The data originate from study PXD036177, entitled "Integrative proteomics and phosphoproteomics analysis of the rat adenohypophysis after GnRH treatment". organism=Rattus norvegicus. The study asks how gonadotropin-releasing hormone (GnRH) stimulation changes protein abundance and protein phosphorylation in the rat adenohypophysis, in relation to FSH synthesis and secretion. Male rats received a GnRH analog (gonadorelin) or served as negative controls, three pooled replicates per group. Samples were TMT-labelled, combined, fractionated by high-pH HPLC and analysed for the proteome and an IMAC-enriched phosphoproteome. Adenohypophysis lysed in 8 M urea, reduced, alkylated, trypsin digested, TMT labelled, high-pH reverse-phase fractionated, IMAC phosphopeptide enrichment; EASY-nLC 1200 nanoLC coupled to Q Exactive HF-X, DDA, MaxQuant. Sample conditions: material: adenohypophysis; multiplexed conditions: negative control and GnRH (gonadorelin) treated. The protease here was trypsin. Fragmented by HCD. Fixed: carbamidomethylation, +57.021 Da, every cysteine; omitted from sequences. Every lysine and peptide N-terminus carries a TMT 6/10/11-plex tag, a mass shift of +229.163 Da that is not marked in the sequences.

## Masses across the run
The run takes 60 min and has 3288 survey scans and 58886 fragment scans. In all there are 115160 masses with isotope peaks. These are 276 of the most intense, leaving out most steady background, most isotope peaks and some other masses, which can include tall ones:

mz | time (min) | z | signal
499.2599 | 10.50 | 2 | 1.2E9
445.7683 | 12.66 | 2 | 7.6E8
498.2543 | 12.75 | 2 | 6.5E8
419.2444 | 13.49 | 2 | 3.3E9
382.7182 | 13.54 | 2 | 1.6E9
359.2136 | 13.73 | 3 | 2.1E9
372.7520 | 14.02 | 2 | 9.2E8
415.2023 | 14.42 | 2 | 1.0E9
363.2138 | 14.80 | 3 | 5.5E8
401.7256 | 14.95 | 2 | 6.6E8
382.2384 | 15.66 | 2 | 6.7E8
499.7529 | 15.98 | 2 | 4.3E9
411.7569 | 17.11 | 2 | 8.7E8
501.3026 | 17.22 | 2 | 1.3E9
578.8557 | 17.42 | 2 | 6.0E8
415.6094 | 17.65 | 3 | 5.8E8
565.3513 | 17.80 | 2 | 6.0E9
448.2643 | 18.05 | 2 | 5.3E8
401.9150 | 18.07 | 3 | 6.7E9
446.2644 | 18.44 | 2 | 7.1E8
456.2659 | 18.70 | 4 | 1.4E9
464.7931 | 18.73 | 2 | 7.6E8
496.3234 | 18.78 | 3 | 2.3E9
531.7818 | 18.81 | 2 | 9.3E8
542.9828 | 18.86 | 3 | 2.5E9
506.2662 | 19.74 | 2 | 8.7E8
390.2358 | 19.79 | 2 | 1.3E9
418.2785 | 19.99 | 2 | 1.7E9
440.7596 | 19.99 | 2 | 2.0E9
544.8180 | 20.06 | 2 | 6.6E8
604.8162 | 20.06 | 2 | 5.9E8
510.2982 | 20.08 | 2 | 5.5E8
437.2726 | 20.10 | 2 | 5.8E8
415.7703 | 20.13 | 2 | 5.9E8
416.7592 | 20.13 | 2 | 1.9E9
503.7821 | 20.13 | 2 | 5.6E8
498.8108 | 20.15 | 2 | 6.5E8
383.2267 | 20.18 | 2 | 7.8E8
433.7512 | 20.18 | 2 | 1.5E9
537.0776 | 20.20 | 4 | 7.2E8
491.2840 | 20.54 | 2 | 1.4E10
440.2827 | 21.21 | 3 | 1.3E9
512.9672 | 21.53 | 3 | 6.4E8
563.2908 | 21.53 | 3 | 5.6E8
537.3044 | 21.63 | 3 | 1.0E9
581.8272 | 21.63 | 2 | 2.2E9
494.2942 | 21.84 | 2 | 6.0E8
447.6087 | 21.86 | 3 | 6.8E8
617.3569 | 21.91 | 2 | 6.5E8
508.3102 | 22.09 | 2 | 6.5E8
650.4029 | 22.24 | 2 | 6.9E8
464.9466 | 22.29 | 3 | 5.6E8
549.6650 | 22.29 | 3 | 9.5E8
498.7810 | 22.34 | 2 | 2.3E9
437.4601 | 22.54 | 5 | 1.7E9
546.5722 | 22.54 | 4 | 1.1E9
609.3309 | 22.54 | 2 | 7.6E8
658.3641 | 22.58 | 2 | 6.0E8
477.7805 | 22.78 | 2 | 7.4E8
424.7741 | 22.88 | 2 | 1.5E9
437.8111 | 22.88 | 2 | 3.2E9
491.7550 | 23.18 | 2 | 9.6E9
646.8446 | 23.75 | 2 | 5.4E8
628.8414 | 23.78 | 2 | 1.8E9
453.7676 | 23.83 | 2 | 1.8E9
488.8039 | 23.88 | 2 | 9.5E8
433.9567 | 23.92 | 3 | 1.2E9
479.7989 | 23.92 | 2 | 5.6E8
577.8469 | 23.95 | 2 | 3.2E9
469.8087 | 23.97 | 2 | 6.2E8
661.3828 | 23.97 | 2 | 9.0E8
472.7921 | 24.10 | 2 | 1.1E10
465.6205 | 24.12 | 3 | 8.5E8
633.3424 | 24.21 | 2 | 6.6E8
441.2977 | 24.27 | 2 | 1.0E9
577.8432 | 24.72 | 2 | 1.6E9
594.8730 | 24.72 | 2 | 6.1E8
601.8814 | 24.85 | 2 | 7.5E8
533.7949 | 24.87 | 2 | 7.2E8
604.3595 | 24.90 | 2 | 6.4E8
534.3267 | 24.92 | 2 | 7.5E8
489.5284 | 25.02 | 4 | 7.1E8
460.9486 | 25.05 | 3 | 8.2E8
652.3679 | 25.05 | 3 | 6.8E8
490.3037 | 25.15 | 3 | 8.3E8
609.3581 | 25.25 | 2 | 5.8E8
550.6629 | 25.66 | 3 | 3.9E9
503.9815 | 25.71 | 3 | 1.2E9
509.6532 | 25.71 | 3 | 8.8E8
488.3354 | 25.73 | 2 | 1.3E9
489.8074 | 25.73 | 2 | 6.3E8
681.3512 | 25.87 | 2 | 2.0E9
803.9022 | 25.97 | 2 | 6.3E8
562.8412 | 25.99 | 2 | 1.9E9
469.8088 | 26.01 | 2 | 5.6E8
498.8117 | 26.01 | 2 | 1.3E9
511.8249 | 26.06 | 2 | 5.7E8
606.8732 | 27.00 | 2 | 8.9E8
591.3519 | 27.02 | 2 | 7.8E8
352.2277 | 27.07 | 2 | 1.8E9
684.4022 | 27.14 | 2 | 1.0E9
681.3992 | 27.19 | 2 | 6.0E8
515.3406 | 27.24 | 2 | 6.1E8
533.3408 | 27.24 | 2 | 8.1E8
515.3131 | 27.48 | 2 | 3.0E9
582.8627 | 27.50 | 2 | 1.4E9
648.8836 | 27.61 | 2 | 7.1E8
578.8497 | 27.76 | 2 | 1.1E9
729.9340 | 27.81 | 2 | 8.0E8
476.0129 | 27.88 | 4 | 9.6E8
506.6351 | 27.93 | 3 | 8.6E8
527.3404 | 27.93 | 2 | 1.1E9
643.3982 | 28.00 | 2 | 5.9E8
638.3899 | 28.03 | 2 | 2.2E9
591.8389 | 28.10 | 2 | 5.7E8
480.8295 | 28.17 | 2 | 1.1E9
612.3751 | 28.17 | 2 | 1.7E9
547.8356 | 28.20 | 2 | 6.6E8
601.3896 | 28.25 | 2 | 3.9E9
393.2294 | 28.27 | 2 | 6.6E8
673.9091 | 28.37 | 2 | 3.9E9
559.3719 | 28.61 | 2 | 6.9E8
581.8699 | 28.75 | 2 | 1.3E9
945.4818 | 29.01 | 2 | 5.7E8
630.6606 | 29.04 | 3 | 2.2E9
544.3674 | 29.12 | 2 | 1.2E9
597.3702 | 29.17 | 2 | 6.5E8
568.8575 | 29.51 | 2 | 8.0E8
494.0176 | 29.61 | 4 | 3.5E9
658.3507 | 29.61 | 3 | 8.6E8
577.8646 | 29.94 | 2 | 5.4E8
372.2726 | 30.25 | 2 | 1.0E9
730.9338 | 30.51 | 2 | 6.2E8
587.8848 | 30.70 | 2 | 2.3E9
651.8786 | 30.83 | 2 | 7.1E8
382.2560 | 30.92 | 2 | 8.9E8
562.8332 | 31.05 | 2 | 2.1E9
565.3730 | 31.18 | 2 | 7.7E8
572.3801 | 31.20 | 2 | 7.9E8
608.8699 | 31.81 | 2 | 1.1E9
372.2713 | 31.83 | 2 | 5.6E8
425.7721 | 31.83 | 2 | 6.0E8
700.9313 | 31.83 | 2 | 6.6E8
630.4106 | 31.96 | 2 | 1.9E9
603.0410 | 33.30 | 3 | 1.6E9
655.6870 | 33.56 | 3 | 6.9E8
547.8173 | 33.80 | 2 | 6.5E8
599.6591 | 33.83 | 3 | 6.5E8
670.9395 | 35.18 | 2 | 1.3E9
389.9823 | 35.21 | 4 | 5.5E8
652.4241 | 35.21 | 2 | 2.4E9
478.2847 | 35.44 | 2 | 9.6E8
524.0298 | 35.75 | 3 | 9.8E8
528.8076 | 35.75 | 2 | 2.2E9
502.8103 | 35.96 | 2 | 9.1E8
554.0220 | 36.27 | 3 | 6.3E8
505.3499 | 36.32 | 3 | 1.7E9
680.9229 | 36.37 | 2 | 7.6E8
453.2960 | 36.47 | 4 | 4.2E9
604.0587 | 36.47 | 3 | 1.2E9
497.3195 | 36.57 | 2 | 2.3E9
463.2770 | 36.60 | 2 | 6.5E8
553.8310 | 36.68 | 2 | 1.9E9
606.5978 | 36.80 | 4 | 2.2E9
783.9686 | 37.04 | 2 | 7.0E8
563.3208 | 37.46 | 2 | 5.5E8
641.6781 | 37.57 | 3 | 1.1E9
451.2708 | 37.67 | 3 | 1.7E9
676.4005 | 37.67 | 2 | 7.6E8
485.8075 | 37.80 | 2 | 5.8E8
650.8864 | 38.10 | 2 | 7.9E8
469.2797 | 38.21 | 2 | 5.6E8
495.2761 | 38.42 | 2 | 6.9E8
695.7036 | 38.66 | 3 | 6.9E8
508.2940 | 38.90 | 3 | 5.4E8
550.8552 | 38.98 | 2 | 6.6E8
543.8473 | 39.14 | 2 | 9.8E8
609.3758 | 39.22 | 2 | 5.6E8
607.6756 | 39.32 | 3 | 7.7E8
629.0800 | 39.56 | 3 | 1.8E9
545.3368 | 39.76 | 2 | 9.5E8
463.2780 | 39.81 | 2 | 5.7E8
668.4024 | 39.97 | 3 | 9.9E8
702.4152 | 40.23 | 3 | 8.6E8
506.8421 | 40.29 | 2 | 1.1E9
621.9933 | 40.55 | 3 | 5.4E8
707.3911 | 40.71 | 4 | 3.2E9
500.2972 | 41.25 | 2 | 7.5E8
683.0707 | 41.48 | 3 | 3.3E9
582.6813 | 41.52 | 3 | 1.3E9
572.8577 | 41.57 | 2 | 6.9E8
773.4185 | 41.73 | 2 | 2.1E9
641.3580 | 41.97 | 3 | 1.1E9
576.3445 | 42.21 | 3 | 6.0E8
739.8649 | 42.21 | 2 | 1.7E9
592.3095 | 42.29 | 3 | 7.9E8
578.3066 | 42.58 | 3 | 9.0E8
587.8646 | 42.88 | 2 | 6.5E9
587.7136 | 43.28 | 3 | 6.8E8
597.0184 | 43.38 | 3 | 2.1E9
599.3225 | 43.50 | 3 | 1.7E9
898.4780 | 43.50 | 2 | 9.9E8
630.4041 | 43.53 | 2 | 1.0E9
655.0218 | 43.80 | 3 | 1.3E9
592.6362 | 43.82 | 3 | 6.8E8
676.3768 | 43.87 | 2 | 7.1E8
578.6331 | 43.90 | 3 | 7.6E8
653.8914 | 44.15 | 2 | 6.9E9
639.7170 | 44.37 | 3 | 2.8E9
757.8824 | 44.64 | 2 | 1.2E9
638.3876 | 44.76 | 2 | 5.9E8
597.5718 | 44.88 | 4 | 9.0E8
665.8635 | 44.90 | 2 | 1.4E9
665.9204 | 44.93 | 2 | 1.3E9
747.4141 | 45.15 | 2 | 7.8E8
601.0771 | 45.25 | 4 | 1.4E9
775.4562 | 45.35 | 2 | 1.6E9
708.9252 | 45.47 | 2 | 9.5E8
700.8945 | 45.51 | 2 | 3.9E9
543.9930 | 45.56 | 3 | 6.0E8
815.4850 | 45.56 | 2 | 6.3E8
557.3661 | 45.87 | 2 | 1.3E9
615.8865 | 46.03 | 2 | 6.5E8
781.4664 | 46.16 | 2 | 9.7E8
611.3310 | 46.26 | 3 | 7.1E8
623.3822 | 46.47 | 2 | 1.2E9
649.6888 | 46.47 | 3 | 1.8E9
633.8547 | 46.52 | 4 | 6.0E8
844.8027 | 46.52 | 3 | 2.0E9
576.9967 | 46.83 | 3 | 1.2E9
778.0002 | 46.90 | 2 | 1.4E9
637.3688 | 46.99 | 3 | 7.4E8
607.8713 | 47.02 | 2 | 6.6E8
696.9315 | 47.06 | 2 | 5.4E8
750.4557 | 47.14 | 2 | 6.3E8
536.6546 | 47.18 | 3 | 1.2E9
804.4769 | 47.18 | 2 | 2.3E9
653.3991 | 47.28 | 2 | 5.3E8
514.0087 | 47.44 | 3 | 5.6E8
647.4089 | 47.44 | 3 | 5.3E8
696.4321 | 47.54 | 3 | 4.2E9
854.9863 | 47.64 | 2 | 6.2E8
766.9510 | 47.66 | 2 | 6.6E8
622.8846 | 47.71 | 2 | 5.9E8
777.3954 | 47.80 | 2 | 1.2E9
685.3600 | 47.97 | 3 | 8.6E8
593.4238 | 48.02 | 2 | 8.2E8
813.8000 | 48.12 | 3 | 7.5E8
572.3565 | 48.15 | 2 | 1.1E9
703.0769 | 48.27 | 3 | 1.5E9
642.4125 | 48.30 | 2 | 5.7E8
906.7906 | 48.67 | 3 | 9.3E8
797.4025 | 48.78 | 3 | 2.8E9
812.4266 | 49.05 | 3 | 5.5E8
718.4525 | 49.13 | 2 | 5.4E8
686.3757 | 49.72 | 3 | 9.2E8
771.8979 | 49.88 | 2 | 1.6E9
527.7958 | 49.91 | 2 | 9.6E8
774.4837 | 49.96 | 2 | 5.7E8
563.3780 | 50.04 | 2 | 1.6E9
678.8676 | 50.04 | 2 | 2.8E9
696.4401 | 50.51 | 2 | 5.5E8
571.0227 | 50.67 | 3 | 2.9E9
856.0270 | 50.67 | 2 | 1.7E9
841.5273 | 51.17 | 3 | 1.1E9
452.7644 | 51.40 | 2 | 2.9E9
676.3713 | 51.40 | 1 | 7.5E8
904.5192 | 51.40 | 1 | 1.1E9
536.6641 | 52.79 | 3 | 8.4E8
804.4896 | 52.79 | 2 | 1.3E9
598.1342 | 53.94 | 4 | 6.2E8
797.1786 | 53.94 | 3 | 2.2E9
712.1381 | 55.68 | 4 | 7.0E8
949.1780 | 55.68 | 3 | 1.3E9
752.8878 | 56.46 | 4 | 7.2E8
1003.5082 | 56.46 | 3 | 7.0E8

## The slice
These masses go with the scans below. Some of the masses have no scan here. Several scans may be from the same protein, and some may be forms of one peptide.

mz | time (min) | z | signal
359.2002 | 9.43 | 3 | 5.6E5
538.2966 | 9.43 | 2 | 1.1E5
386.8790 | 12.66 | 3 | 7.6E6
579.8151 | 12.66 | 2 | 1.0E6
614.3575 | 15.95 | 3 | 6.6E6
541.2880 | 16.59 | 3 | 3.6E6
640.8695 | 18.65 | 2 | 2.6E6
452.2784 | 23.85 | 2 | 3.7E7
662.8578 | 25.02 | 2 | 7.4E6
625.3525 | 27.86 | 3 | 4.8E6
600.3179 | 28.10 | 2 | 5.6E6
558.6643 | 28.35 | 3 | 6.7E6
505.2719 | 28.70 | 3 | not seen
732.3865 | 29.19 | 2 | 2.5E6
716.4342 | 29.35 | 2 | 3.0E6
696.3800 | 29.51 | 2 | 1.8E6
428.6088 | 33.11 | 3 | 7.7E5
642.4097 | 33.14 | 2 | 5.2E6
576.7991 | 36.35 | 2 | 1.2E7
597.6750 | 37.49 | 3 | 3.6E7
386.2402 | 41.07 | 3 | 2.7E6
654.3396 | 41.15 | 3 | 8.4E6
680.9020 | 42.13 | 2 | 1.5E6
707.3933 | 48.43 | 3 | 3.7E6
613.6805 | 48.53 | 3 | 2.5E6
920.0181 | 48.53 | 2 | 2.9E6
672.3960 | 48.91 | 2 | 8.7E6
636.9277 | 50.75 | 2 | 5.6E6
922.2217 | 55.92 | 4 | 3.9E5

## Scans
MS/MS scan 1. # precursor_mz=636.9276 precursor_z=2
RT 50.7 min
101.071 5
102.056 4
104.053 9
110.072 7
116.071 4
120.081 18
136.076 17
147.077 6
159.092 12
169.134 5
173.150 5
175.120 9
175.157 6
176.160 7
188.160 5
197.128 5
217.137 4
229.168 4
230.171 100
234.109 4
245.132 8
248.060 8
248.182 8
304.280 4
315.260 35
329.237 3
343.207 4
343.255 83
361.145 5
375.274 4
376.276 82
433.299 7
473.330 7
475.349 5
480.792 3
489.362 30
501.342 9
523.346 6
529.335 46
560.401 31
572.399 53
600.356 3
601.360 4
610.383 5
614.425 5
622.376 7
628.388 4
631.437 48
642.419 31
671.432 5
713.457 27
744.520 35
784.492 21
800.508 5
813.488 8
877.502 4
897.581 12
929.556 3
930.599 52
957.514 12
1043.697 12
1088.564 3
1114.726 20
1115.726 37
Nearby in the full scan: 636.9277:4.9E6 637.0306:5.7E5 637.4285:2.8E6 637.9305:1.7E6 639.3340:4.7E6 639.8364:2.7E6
Leading candidate: LWLAALK (99%)
Protein: HEAT repeat containing 5B (Heatr5b, A0ABK0LGW6)
Marked peaks:
159.092	imm W
230.171	intact tag
315.260	a1
343.255	b1
376.276	y1
489.362	y2
501.342	a2
529.335	b2
560.401	y3
614.425	a3
631.437	y4
642.419	b3
713.457	b4
744.520	y5
784.492	b5
897.581	b6
930.599	y6

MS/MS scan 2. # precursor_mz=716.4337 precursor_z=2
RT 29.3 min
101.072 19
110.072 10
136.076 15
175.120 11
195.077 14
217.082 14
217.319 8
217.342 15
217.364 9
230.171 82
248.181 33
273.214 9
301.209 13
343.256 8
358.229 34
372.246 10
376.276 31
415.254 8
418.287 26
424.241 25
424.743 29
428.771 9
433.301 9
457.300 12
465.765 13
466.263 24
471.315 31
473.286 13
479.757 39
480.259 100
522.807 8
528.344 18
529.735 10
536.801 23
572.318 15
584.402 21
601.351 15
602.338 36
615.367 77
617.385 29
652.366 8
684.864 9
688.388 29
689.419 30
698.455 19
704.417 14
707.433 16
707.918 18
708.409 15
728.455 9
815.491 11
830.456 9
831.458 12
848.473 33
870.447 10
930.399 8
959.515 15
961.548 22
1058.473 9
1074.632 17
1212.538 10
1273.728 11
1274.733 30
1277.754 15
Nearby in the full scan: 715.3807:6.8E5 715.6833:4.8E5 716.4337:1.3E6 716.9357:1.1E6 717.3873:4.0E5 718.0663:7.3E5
Leading candidate: QLLGSSPSGK (99%)
Protein: Putative pre-mRNA-splicing factor ATP-dependent RNA helicase DHX32 (Dhx32, A6HX39)
Marked peaks:
101.072	imm Q
230.171	intact tag
358.229	b1
376.276	y1
424.743	y7^2+
433.301	y2
471.315	b2
584.402	b3
617.385	y4
704.417	y5
707.433	parent-H2O^2+
707.918	parent-NH3^2+
728.455	b5
815.491	b6
830.456	y7-H2O
831.458	y7-NH3
848.473	y7
961.548	y8
1074.632	y9

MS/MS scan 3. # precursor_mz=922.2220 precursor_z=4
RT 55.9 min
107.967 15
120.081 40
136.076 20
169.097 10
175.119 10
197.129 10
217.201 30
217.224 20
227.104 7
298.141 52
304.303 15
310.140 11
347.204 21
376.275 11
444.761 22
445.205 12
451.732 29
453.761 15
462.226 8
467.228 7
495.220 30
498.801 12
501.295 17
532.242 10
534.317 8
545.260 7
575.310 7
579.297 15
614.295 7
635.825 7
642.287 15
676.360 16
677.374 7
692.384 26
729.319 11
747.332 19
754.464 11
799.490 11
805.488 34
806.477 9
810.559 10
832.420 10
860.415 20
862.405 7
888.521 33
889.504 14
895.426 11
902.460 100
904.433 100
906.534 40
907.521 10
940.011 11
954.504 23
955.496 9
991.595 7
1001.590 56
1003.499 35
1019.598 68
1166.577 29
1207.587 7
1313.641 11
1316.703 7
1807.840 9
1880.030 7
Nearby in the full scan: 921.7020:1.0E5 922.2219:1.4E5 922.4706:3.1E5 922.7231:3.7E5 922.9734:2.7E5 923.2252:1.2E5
Leading candidate: DYALLTLPAEFSSQLPPDGGAFYTPETIDTAR (90%)
Protein: HEAT repeat containing 5B (Heatr5b, A0ABK0LGW6)
Marked peaks:
120.081	imm F
136.076	imm Y
169.097	internal-PA
175.119	y1
227.104	internal-PE
298.141	internal-PAE
310.140	internal-PPD
347.204	y3
445.205	y4-NH3
451.732	y8^2+
462.226	y4
495.220	internal-PPDGGA
532.242	internal-PAEFS
575.310	y5
579.297	b3
676.360	y6
692.384	b4
895.426	y17-H2O^2+
902.460	y8
904.433	y17^2+
1001.590	b7-H2O
1003.499	y9
1019.598	b7
1166.577	y10
1313.641	y11
1807.840	y17

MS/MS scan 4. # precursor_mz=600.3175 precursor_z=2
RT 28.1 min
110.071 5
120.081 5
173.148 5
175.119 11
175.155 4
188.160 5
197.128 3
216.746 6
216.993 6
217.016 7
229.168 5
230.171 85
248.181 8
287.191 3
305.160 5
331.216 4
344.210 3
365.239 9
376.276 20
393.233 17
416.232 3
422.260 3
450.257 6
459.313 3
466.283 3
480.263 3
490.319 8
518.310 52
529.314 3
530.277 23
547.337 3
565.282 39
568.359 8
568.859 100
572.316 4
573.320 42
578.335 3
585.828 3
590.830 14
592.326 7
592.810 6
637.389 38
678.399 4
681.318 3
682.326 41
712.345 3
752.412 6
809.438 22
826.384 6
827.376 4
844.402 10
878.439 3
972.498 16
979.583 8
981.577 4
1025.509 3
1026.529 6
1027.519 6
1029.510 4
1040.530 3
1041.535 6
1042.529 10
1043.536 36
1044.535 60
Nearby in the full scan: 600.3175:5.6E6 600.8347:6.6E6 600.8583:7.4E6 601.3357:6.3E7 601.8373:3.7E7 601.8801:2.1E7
Leading candidate: YSSDPVFR (99%)
Protein: Tetratricopeptide repeat domain 21B (Ttc21b, A0A8I6GBB8)
Marked peaks:
120.081	imm F
175.119	y1
230.171	intact tag
305.160	y2-NH3
365.239	a1
393.233	b1
480.263	b2
518.310	y4
682.326	b4
878.439	b6
1025.509	b7

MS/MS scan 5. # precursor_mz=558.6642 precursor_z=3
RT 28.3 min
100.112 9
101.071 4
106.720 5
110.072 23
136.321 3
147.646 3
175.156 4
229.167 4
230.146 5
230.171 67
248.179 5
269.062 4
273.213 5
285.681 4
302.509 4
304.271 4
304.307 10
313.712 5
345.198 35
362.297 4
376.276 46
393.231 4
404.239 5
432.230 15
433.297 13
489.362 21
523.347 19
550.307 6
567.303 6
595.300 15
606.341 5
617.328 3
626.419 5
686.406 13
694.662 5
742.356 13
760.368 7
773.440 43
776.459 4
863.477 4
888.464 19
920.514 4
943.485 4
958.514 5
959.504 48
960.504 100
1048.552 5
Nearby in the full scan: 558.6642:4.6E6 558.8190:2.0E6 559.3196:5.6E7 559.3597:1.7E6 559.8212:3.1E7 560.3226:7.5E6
Leading candidate: YVGGIGSGQHLK (99%)
Protein: HEAT repeat containing 5B (Heatr5b, A0ABK0LGW6)
Marked peaks:
101.071	imm Q
110.072	imm H
230.171	intact tag
313.712	y3^2+
376.276	y1
393.231	b1
489.362	y2
606.341	b4
626.419	y3
776.459	b6
863.477	b7
920.514	b8
1048.552	b9

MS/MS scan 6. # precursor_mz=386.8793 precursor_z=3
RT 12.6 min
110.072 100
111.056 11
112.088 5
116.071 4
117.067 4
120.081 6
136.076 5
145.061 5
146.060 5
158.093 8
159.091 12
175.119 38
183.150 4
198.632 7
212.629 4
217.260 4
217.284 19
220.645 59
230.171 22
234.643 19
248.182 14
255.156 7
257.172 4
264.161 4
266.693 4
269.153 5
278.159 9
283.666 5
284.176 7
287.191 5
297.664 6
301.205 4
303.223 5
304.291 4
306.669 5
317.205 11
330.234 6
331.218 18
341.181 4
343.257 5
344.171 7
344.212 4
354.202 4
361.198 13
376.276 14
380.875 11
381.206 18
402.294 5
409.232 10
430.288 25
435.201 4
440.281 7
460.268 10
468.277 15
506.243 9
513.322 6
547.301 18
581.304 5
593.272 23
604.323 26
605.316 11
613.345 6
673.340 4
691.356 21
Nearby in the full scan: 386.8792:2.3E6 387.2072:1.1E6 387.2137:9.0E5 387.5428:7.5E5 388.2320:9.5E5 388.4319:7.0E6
Leading candidate: THSGSVWR (99%)
Protein: Nucleoporin SEH1 (rCG_46902, A6IXW2)
Marked peaks:
110.072	imm H
112.088	imm R-NH3
117.067	internal-SG-CO
145.061	internal-SG
158.093	y1-NH3
159.091	imm W
175.119	y1
230.171	intact tag
234.643	b2^2+
269.153	b3-H2O^2+
278.159	b3^2+
297.664	b4-H2O^2+
303.223	a1
306.669	b4^2+
331.218	b1
341.181	b5-H2O^2+
344.171	y2-NH3
361.198	y2
380.875	parent-H2O^3+
381.206	parent-NH3^3+
440.281	a2
460.268	y3
468.277	b2
547.301	y4
604.323	y5
673.340	y6-H2O
691.356	y6

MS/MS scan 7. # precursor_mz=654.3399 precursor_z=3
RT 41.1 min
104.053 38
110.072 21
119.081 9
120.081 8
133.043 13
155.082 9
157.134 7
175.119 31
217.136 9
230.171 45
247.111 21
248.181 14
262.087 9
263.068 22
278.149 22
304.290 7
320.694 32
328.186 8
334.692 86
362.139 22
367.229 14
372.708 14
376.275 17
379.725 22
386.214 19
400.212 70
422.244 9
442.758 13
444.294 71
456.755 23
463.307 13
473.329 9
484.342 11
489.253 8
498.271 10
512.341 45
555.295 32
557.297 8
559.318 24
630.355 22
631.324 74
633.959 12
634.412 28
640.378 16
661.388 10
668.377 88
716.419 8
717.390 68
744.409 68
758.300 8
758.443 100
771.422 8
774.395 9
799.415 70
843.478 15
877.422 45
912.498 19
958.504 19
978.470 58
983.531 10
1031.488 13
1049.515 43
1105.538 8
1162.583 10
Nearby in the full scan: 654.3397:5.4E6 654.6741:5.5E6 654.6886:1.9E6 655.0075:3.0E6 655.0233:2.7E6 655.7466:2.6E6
Leading candidate: HMGLMLATCSADGIVR (99%)
Protein: Nucleoporin SEH1 (rCG_46902, A6IXW2)
Marked peaks:
104.053	imm M
110.072	imm H
133.043	imm C(cam)
175.119	y1
230.171	intact tag
262.087	internal-TC
278.149	b3^2+
334.692	b4^2+
367.229	b1
400.212	b5^2+
444.294	y4
456.755	b6^2+
498.271	b2
555.295	b3
559.318	y5
630.355	y6
640.378	a4
668.377	b4
717.390	y7
771.422	a5
799.415	b5
877.422	y8
912.498	b6
978.470	y9
983.531	b7
1031.488	y10-H2O
1049.515	y10
1162.583	y11

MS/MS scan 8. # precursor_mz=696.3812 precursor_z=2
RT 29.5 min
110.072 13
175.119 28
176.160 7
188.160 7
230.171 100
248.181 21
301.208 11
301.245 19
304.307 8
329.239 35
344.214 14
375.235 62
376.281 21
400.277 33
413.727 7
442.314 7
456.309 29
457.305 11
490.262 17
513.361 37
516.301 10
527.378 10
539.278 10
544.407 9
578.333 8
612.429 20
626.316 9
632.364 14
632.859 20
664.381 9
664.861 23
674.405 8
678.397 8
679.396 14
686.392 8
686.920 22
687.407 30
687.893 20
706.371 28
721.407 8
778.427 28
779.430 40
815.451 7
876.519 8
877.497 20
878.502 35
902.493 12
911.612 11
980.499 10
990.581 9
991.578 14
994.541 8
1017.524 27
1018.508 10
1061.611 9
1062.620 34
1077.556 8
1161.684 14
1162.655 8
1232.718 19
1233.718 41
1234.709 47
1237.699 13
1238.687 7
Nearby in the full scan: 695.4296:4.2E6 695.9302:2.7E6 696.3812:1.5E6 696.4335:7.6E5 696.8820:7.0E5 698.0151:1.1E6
Leading candidate: NSFQPVN(deam)SLR (98%)
Protein: RNA-binding protein 5 (Rbm5, B2GV05)
Marked peaks:
175.119	y1
230.171	intact tag
344.214	b1
375.235	y3
490.262	y4
686.392	y6
706.371	b4
902.493	b6
1017.524	b7

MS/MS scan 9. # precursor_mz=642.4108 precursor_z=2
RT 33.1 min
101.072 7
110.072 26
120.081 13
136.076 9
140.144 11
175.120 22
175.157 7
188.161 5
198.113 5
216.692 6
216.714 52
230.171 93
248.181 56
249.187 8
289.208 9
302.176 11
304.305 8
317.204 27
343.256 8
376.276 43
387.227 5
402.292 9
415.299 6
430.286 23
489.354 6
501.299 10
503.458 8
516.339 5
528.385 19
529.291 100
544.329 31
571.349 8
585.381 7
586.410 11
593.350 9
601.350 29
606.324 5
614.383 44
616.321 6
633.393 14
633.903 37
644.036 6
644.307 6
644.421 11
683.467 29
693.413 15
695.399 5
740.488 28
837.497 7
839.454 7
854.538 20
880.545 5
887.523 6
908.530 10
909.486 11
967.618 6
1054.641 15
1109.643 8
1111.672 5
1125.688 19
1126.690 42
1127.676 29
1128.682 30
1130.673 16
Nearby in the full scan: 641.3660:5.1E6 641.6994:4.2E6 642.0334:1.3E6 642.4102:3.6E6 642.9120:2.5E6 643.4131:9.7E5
Leading candidate: SLNGPPLK (99%)
Protein: Tyrosine-protein kinase BAZ1B (Baz1b, A6J0E2)
Marked peaks:
230.171	intact tag
289.208	a1
317.204	b1
376.276	y1
402.292	a2
430.286	b2
489.354	y2
516.339	a3
544.329	b3
586.410	y3
601.350	b4
633.393	parent-H2O^2+
633.903	parent-NH3^2+
683.467	y4
740.488	y5
837.497	y6-NH3
854.538	y6
880.545	a7
908.530	b7
967.618	y7

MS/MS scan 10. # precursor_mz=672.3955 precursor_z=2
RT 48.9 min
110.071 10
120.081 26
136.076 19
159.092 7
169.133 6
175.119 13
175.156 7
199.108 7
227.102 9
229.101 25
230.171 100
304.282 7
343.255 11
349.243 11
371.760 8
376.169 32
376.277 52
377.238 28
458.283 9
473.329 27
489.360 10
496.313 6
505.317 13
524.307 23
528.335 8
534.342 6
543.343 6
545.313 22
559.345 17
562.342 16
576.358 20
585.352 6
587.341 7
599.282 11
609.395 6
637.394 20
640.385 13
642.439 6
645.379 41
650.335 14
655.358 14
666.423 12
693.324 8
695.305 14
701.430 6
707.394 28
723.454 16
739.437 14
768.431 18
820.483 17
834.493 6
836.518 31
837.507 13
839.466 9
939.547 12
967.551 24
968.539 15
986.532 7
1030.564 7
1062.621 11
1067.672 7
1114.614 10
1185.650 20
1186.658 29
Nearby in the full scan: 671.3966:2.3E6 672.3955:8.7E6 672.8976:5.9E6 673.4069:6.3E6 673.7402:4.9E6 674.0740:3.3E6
Leading candidate: FFLMAEK (99%)
Protein: Tetratricopeptide repeat domain 21B (Ttc21b, A0A8I6GBB8)
Marked peaks:
120.081	imm F
230.171	intact tag
349.243	a1
376.277	y1
377.238	b1
496.313	a2
505.317	y2
524.307	b2
576.358	y3
609.395	a3
637.394	b3
707.394	y4
768.431	b4
820.483	y5
839.466	b5
967.551	y6

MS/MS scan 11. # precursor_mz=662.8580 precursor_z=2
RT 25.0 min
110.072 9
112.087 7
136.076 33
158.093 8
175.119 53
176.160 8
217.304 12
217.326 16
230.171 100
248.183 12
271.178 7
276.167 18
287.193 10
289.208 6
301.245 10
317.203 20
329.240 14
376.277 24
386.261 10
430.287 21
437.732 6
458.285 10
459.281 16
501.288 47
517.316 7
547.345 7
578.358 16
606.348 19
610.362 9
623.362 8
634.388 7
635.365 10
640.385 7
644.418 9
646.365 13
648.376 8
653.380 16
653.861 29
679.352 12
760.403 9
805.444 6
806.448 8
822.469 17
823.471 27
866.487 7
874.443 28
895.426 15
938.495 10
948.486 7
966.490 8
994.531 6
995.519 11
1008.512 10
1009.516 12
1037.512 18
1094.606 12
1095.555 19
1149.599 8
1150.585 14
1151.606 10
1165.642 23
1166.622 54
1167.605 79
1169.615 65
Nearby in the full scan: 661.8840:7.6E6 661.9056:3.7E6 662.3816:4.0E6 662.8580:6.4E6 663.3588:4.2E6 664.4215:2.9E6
Leading candidate: SISENNYIR (99%)
Protein: Putative pre-mRNA-splicing factor ATP-dependent RNA helicase DHX32 (Dhx32, A6HX39)
Marked peaks:
112.087	imm R-NH3
136.076	imm Y
158.093	y1-NH3
175.119	y1
230.171	intact tag
271.178	y2-NH3
289.208	a1
317.203	b1
430.287	b2
517.316	b3
646.365	b4
679.352	y5
760.403	b5
874.443	b6
895.426	y7
1008.512	y8
1009.516	a7
1037.512	b7
1150.585	b8

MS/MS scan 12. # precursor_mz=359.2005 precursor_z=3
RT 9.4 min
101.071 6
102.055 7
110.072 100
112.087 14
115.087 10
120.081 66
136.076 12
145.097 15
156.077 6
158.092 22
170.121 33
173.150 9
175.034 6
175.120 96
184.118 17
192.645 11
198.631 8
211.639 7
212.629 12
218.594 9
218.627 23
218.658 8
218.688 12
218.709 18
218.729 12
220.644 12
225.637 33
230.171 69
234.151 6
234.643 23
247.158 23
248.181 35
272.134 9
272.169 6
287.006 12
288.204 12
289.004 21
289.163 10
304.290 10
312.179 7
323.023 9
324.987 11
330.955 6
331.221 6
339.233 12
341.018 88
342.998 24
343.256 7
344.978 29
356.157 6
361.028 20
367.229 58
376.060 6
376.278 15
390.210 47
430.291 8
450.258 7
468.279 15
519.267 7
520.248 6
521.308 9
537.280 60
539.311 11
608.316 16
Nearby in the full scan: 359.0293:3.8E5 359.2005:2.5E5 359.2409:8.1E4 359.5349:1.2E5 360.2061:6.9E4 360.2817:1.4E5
Leading candidate: HTAFTNR (99%)
Protein: Cap-specific mRNA (nucleoside-2'-O-)-methyltransferase 2 (Cmtr2, D3Z980)
Marked peaks:
110.072	imm H
112.087	imm R-NH3
120.081	imm F
158.092	y1-NH3
175.120	y1
184.118	b1^2+
225.637	b2-H2O^2+
230.171	intact tag
234.643	b2^2+
272.134	y2-NH3
289.163	y2
339.233	a1
367.229	b1
390.210	y3
468.279	b2
519.267	y4-H2O
520.248	y4-NH3
521.308	b3-H2O
537.280	y4
539.311	b3
608.316	y5

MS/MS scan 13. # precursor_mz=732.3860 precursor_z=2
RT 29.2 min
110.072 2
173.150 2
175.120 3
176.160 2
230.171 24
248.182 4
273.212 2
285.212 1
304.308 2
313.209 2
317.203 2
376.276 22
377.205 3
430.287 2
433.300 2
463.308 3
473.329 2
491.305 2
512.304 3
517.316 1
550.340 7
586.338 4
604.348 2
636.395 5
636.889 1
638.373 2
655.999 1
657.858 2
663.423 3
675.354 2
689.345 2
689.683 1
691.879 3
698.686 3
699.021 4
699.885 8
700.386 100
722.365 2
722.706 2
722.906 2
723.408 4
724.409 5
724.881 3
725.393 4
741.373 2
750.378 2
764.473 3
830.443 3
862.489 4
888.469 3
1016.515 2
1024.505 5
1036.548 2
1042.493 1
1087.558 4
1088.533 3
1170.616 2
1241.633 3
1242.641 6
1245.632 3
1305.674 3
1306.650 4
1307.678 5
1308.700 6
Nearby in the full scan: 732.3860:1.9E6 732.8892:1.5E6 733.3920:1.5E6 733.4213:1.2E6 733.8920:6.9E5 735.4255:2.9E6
Leading candidate: M(ox)AQYSFDK (90%)
Protein: HEAT repeat containing 5B (Heatr5b, A0ABK0LGW6)
Marked peaks:
230.171	intact tag
376.276	y1
377.205	b1
491.305	y2
512.304	b3-CH4SO
638.373	y3
700.386	parent-CH4SO^2+
725.393	y4
888.469	y5
1016.515	y6
1087.558	y7

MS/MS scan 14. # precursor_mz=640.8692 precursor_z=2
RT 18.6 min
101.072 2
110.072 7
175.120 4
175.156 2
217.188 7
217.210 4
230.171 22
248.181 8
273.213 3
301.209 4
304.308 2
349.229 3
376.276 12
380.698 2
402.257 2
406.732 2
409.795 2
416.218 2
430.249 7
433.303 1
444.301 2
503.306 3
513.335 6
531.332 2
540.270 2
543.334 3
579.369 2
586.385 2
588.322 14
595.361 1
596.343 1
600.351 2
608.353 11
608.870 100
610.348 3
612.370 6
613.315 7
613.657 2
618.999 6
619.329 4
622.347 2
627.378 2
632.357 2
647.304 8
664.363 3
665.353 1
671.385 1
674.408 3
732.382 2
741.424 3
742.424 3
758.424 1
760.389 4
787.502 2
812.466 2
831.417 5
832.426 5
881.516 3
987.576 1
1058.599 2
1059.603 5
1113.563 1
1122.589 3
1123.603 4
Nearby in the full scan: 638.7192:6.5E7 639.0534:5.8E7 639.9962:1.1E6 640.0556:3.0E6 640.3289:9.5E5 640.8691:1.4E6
Leading candidate: AEIQSM(ox)K (90%)
Protein: Guided entry of tail-anchored proteins factor 1 (Get1, Q6P6S5)
Marked peaks:
101.072	imm Q
230.171	intact tag
273.213	a1
301.209	b1
376.276	y1
402.257	a2
430.249	b2
543.334	b3
608.870	parent-CH4SO^2+
610.348	y3
632.357	parent-NH3^2+
671.385	b4
674.408	y4-CH4SO
758.424	b5

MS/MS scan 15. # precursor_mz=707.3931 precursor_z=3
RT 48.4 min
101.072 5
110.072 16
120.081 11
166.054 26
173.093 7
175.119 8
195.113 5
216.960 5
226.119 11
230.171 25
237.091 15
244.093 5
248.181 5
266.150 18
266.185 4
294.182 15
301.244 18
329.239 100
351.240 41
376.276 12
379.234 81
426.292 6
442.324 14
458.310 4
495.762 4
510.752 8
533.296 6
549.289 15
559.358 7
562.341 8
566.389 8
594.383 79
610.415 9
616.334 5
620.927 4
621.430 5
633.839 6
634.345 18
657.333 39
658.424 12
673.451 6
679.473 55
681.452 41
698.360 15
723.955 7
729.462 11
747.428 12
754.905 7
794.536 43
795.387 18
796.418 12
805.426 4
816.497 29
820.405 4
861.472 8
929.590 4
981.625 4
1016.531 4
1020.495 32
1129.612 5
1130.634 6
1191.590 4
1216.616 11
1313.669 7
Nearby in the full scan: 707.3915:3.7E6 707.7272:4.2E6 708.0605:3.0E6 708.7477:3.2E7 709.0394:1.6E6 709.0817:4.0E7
Leading candidate: TAMTLNESNISAVTGLIR (90%)
Protein: Tetratricopeptide repeat domain 21B (Ttc21b, A0A8I6GBB8)
Marked peaks:
175.119	y1
230.171	intact tag
458.310	y4
533.296	b3
559.358	y5
616.334	b4-H2O
634.345	b4
658.424	y6
729.462	y7
747.428	b5
816.497	y8
861.472	b6
1191.590	b9

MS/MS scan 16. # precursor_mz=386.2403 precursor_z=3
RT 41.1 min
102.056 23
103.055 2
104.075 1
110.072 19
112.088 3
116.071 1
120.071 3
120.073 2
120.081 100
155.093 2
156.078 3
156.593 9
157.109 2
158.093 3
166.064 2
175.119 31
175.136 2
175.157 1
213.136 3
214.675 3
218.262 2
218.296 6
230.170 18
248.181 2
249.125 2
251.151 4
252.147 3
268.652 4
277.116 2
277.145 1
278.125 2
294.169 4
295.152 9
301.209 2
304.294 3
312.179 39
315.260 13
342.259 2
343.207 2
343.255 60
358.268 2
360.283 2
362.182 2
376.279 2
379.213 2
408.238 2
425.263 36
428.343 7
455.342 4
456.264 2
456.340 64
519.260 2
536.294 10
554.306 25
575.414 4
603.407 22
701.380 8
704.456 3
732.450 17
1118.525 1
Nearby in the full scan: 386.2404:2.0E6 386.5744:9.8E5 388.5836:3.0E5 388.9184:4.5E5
Leading candidate: LIFEIHR (99%)
Protein: Putative pre-mRNA-splicing factor ATP-dependent RNA helicase DHX32 (Dhx32, A6HX39)
Marked peaks:
102.056	imm E
110.072	imm H
112.088	imm R-NH3
120.081	imm F
156.593	y2^2+
157.109	y1-H2O
158.093	y1-NH3
175.119	y1
213.136	y3^2+
230.170	intact tag
251.151	internal-IH
268.652	y4-H2O^2+
294.169	y2-H2O
295.152	y2-NH3
312.179	y2
315.260	a1
343.255	b1
408.238	y3-NH3
425.263	y3
428.343	a2
456.340	b2
536.294	y4-H2O
554.306	y4
575.414	a3
603.407	b3
701.380	y5
704.456	a4
732.450	b4

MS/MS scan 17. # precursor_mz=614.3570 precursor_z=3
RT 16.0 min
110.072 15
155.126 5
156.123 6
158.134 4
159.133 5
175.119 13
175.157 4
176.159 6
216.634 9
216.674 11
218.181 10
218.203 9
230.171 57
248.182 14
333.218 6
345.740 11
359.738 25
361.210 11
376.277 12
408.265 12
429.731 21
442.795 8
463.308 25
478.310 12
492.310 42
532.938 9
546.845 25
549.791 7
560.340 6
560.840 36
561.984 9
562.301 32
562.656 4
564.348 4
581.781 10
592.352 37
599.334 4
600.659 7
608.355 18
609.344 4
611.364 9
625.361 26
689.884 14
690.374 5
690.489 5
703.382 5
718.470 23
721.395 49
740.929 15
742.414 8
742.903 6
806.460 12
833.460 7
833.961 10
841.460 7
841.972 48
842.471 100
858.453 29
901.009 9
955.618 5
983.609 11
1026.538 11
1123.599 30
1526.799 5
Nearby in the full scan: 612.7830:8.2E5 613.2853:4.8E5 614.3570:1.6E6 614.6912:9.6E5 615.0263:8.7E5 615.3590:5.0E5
Leading candidate: no confident match

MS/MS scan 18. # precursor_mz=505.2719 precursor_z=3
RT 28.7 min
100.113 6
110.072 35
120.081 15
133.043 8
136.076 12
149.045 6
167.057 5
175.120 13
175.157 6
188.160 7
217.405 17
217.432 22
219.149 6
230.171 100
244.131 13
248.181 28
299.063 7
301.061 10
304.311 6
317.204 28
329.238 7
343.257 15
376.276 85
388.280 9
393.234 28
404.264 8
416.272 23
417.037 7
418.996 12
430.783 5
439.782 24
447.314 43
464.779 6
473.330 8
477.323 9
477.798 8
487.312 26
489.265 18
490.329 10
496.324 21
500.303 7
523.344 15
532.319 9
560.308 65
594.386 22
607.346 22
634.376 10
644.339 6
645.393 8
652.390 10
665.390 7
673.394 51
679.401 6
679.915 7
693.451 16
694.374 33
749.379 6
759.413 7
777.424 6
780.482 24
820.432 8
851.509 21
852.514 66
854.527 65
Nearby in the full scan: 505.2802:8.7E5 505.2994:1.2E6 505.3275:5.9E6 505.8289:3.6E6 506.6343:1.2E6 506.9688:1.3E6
Leading candidate: VCALM(ox)SCAK (99%)
Protein: Aldo-keto reductase family 1 member B1 (Akr1b1, P07943)
Marked peaks:
133.043	imm C(cam)
230.171	intact tag
329.238	b1
376.276	y1
447.314	y2
489.265	b2
532.319	a3
560.308	b3
607.346	y3
645.393	a4
673.394	b4
694.374	y4
820.432	b5

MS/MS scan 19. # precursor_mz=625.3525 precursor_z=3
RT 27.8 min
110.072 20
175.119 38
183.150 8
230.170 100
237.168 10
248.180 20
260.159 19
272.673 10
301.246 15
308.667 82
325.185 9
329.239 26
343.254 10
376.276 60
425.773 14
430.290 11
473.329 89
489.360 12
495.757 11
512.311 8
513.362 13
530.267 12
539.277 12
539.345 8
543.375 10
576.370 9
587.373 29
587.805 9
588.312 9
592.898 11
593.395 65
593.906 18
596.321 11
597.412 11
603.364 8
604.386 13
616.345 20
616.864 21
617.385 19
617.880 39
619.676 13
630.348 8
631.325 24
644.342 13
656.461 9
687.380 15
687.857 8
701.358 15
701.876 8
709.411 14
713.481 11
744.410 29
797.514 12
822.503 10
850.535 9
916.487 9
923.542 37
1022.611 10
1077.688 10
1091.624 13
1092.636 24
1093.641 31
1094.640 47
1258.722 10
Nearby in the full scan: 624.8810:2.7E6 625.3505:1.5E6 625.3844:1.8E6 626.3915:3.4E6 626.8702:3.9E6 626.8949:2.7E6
Leading candidate: RDN(deam)SSLSSPLNPK (98%)
Protein: Tyrosine-protein kinase BAZ1B (Baz1b, A6J0E2)
Marked peaks:
230.170	intact tag
237.168	y2^2+
308.667	b3^2+
376.276	y1
473.329	y2
495.757	b7^2+
530.267	b8-H2O^2+
539.277	b8^2+
587.373	y3
587.805	b9^2+
588.312	b9^2+ iso1
619.676	parent-NH3^3+
644.342	b10^2+
687.380	y11^2+
701.358	b11^2+
797.514	y5
1258.722	y10

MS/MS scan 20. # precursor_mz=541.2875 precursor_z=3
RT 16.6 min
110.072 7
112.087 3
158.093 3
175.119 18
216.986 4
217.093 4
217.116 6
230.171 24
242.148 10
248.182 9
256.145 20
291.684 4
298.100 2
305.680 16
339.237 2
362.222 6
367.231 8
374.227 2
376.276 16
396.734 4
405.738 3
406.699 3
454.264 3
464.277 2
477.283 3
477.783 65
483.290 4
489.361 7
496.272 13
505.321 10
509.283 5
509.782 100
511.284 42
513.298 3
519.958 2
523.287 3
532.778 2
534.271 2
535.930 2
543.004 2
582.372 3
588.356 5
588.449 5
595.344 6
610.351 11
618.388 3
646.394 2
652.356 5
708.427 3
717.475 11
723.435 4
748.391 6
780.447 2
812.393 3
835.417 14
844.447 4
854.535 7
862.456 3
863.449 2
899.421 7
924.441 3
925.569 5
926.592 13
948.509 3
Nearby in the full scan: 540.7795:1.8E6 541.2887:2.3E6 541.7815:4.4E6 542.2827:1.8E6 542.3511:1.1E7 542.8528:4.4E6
Leading candidate: GSHVLSCM(ox)EK (99%)
Protein: Tyrosine-protein kinase BAZ1B (Baz1b, A6J0E2)
Marked peaks:
110.072	imm H
230.171	intact tag
256.145	b3^2+
305.680	b4^2+
362.222	b5^2+
374.227	b2
376.276	y1
396.734	b6-H2O^2+
405.738	b6^2+
406.699	y4^2+
483.290	a3
505.321	y2
511.284	b3
519.958	parent-CH4SO^3+
588.356	y3-CH4SO
610.351	b4
652.356	y3
723.435	b5
748.391	y4-CH4SO
812.393	y4
835.417	y5-CH4SO
899.421	y5
948.509	y6-CH4SO

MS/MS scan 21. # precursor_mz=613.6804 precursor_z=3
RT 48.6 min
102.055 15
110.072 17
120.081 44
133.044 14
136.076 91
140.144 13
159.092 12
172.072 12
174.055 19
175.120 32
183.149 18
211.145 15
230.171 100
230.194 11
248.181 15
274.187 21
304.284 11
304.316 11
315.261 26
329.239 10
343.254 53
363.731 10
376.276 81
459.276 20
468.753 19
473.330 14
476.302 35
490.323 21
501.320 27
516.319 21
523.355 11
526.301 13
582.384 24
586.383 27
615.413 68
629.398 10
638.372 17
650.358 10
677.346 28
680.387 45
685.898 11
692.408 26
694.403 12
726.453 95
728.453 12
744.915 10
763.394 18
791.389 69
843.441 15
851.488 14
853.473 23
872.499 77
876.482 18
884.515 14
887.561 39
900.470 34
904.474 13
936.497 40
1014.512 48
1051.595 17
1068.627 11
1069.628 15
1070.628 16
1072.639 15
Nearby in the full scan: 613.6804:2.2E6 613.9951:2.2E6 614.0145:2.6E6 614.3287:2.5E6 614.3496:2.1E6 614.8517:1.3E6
Leading candidate: LSSYYGNVPLLEVR (99%)
Protein: Putative pre-mRNA-splicing factor ATP-dependent RNA helicase DHX32 (Dhx32, A6HX39)
Marked peaks:
102.055	imm E
136.076	imm Y
175.120	y1
230.171	intact tag
274.187	y2
315.261	a1
343.254	b1
363.731	y6^2+
516.319	y4
629.398	y5
680.387	b4
726.453	y6
843.441	b5
900.470	b6
1014.512	b7

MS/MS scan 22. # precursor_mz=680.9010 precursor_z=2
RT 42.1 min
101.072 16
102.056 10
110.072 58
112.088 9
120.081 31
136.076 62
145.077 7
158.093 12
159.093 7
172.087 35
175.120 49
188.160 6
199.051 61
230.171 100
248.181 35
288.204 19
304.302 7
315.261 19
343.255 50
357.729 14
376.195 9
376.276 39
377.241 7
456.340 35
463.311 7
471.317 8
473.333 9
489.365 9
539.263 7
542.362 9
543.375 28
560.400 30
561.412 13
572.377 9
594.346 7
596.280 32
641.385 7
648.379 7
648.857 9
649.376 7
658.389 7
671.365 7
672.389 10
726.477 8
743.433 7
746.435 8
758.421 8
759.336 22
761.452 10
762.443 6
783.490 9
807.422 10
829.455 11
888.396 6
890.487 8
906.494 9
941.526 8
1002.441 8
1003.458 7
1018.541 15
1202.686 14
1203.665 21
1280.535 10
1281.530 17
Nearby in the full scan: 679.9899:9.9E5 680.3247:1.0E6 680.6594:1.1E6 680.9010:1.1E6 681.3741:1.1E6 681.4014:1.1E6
Leading candidate: LQALAGFQQR (99%)
Protein: 28S rRNA (cytosine-C(5))-methyltransferase (Nsun5, A6J0D2)
Marked peaks:
101.072	imm Q
112.088	imm R-NH3
120.081	imm F
158.093	y1-NH3
175.120	y1
230.171	intact tag
315.261	a1
343.255	b1
471.317	b2
672.389	parent-NH3^2+
726.477	b5
783.490	b6
890.487	y8
1018.541	y9

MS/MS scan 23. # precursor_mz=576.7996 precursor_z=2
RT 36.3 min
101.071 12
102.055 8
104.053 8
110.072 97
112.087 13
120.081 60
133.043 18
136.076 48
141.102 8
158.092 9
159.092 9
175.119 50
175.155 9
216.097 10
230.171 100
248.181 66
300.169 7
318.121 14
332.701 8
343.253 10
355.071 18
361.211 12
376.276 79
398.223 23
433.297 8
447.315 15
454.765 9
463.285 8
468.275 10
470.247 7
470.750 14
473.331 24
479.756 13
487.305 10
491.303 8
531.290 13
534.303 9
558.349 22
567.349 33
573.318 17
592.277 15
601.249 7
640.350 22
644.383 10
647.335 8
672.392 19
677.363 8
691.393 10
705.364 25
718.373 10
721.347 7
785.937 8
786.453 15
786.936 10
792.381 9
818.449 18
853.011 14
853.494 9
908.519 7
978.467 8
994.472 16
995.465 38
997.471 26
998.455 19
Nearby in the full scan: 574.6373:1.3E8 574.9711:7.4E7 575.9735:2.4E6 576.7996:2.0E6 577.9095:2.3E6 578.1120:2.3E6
Leading candidate: MACLLCR (90%)
Protein: RNA-binding protein 5 (Rbm5, B2GV05)
Marked peaks:
104.053	imm M
112.087	imm R-NH3
133.043	imm C(cam)
158.092	y1-NH3
175.119	y1
230.171	intact tag
318.121	y2-NH3
361.211	b1
592.277	b3
677.363	a4
705.364	b4
721.347	y5
792.381	y6
818.449	b5
978.467	b6

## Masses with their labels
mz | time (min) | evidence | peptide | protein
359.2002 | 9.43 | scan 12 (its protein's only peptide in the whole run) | HTAFTNR | Cmtr2 (rests on one peptide)
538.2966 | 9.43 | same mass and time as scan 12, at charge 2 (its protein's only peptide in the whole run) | HTAFTNR | Cmtr2 (rests on one peptide)
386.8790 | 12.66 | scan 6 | THSGSVWR | Nucleoporin SEH1 (A6IXW2)
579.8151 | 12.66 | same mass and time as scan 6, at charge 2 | THSGSVWR | Nucleoporin SEH1 (A6IXW2)
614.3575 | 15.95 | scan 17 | unknown | -
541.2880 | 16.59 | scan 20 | GSHVLSCM(ox)EK | Baz1b
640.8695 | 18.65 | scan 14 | AEIQSM(ox)K | Get1
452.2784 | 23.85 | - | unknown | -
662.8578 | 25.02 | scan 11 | SISENNYIR | Dhx32
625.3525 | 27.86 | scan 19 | RDN(deam)SSLSSPLNPK | Baz1b
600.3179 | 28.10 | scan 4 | YSSDPVFR | Ttc21b
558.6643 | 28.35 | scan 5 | YVGGIGSGQHLK | Heatr5b
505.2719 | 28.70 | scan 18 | VCALM(ox)SCAK | Akr1b1
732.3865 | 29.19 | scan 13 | M(ox)AQYSFDK | Heatr5b
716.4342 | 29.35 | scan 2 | QLLGSSPSGK | Dhx32
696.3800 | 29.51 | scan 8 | NSFQPVN(deam)SLR | Rbm5
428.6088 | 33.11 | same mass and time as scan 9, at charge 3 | SLNGPPLK | Baz1b
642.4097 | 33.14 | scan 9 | SLNGPPLK | Baz1b
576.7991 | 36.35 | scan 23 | MACLLCR | Rbm5
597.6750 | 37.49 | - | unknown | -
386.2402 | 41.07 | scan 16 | LIFEIHR | Dhx32
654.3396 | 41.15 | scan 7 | HMGLMLATCSADGIVR | Nucleoporin SEH1 (A6IXW2)
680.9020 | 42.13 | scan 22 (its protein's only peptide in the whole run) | LQALAGFQQR | Nsun5 (rests on one peptide)
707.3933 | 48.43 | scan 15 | TAMTLNESNISAVTGLIR | Ttc21b
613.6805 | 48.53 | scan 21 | LSSYYGNVPLLEVR | Dhx32
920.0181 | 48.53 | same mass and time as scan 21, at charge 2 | LSSYYGNVPLLEVR | Dhx32
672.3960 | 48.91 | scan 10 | FFLMAEK | Ttc21b
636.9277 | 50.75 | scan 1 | LWLAALK | Heatr5b
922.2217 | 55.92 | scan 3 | DYALLTLPAEFSSQLPPDGGAFYTPETIDTAR | Heatr5b

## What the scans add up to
- Scans 1, 3, 5 and 13: 4 peptides of HEAT repeat containing 5B (Heatr5b, A0ABK0LGW6). These scans cover residues 900-907, 930-941 and 1491-1529 of its 2078 residues.
- Scans 2, 11, 16 and 21: 4 peptides of Putative pre-mRNA-splicing factor ATP-dependent RNA helicase DHX32 (Dhx32, A6HX39). These scans cover residues 232-245, 269-275, 398-407 and 679-687 of its 751 residues.
- Scans 4, 10 and 15: 3 peptides of Tetratricopeptide repeat domain 21B (Ttc21b, A0A8I6GBB8). These scans cover residues 33-40, 349-366 and 1007-1013 of its 1315 residues.
- Scans 6 and 7: 2 peptides of Nucleoporin SEH1 (rCG_46902, A6IXW2). These scans cover residues 496-503 and 566-581 of its 3259 residues.
- Scans 8 and 23: 2 peptides of RNA-binding protein 5 (Rbm5, B2GV05). These scans cover residues 560-569 and 647-653 of its 815 residues.
- Scans 9, 19 and 20: 3 peptides of Tyrosine-protein kinase BAZ1B (Baz1b, A6J0E2). These scans cover residues 322-334, 344-351 and 1415-1424 of its 1476 residues.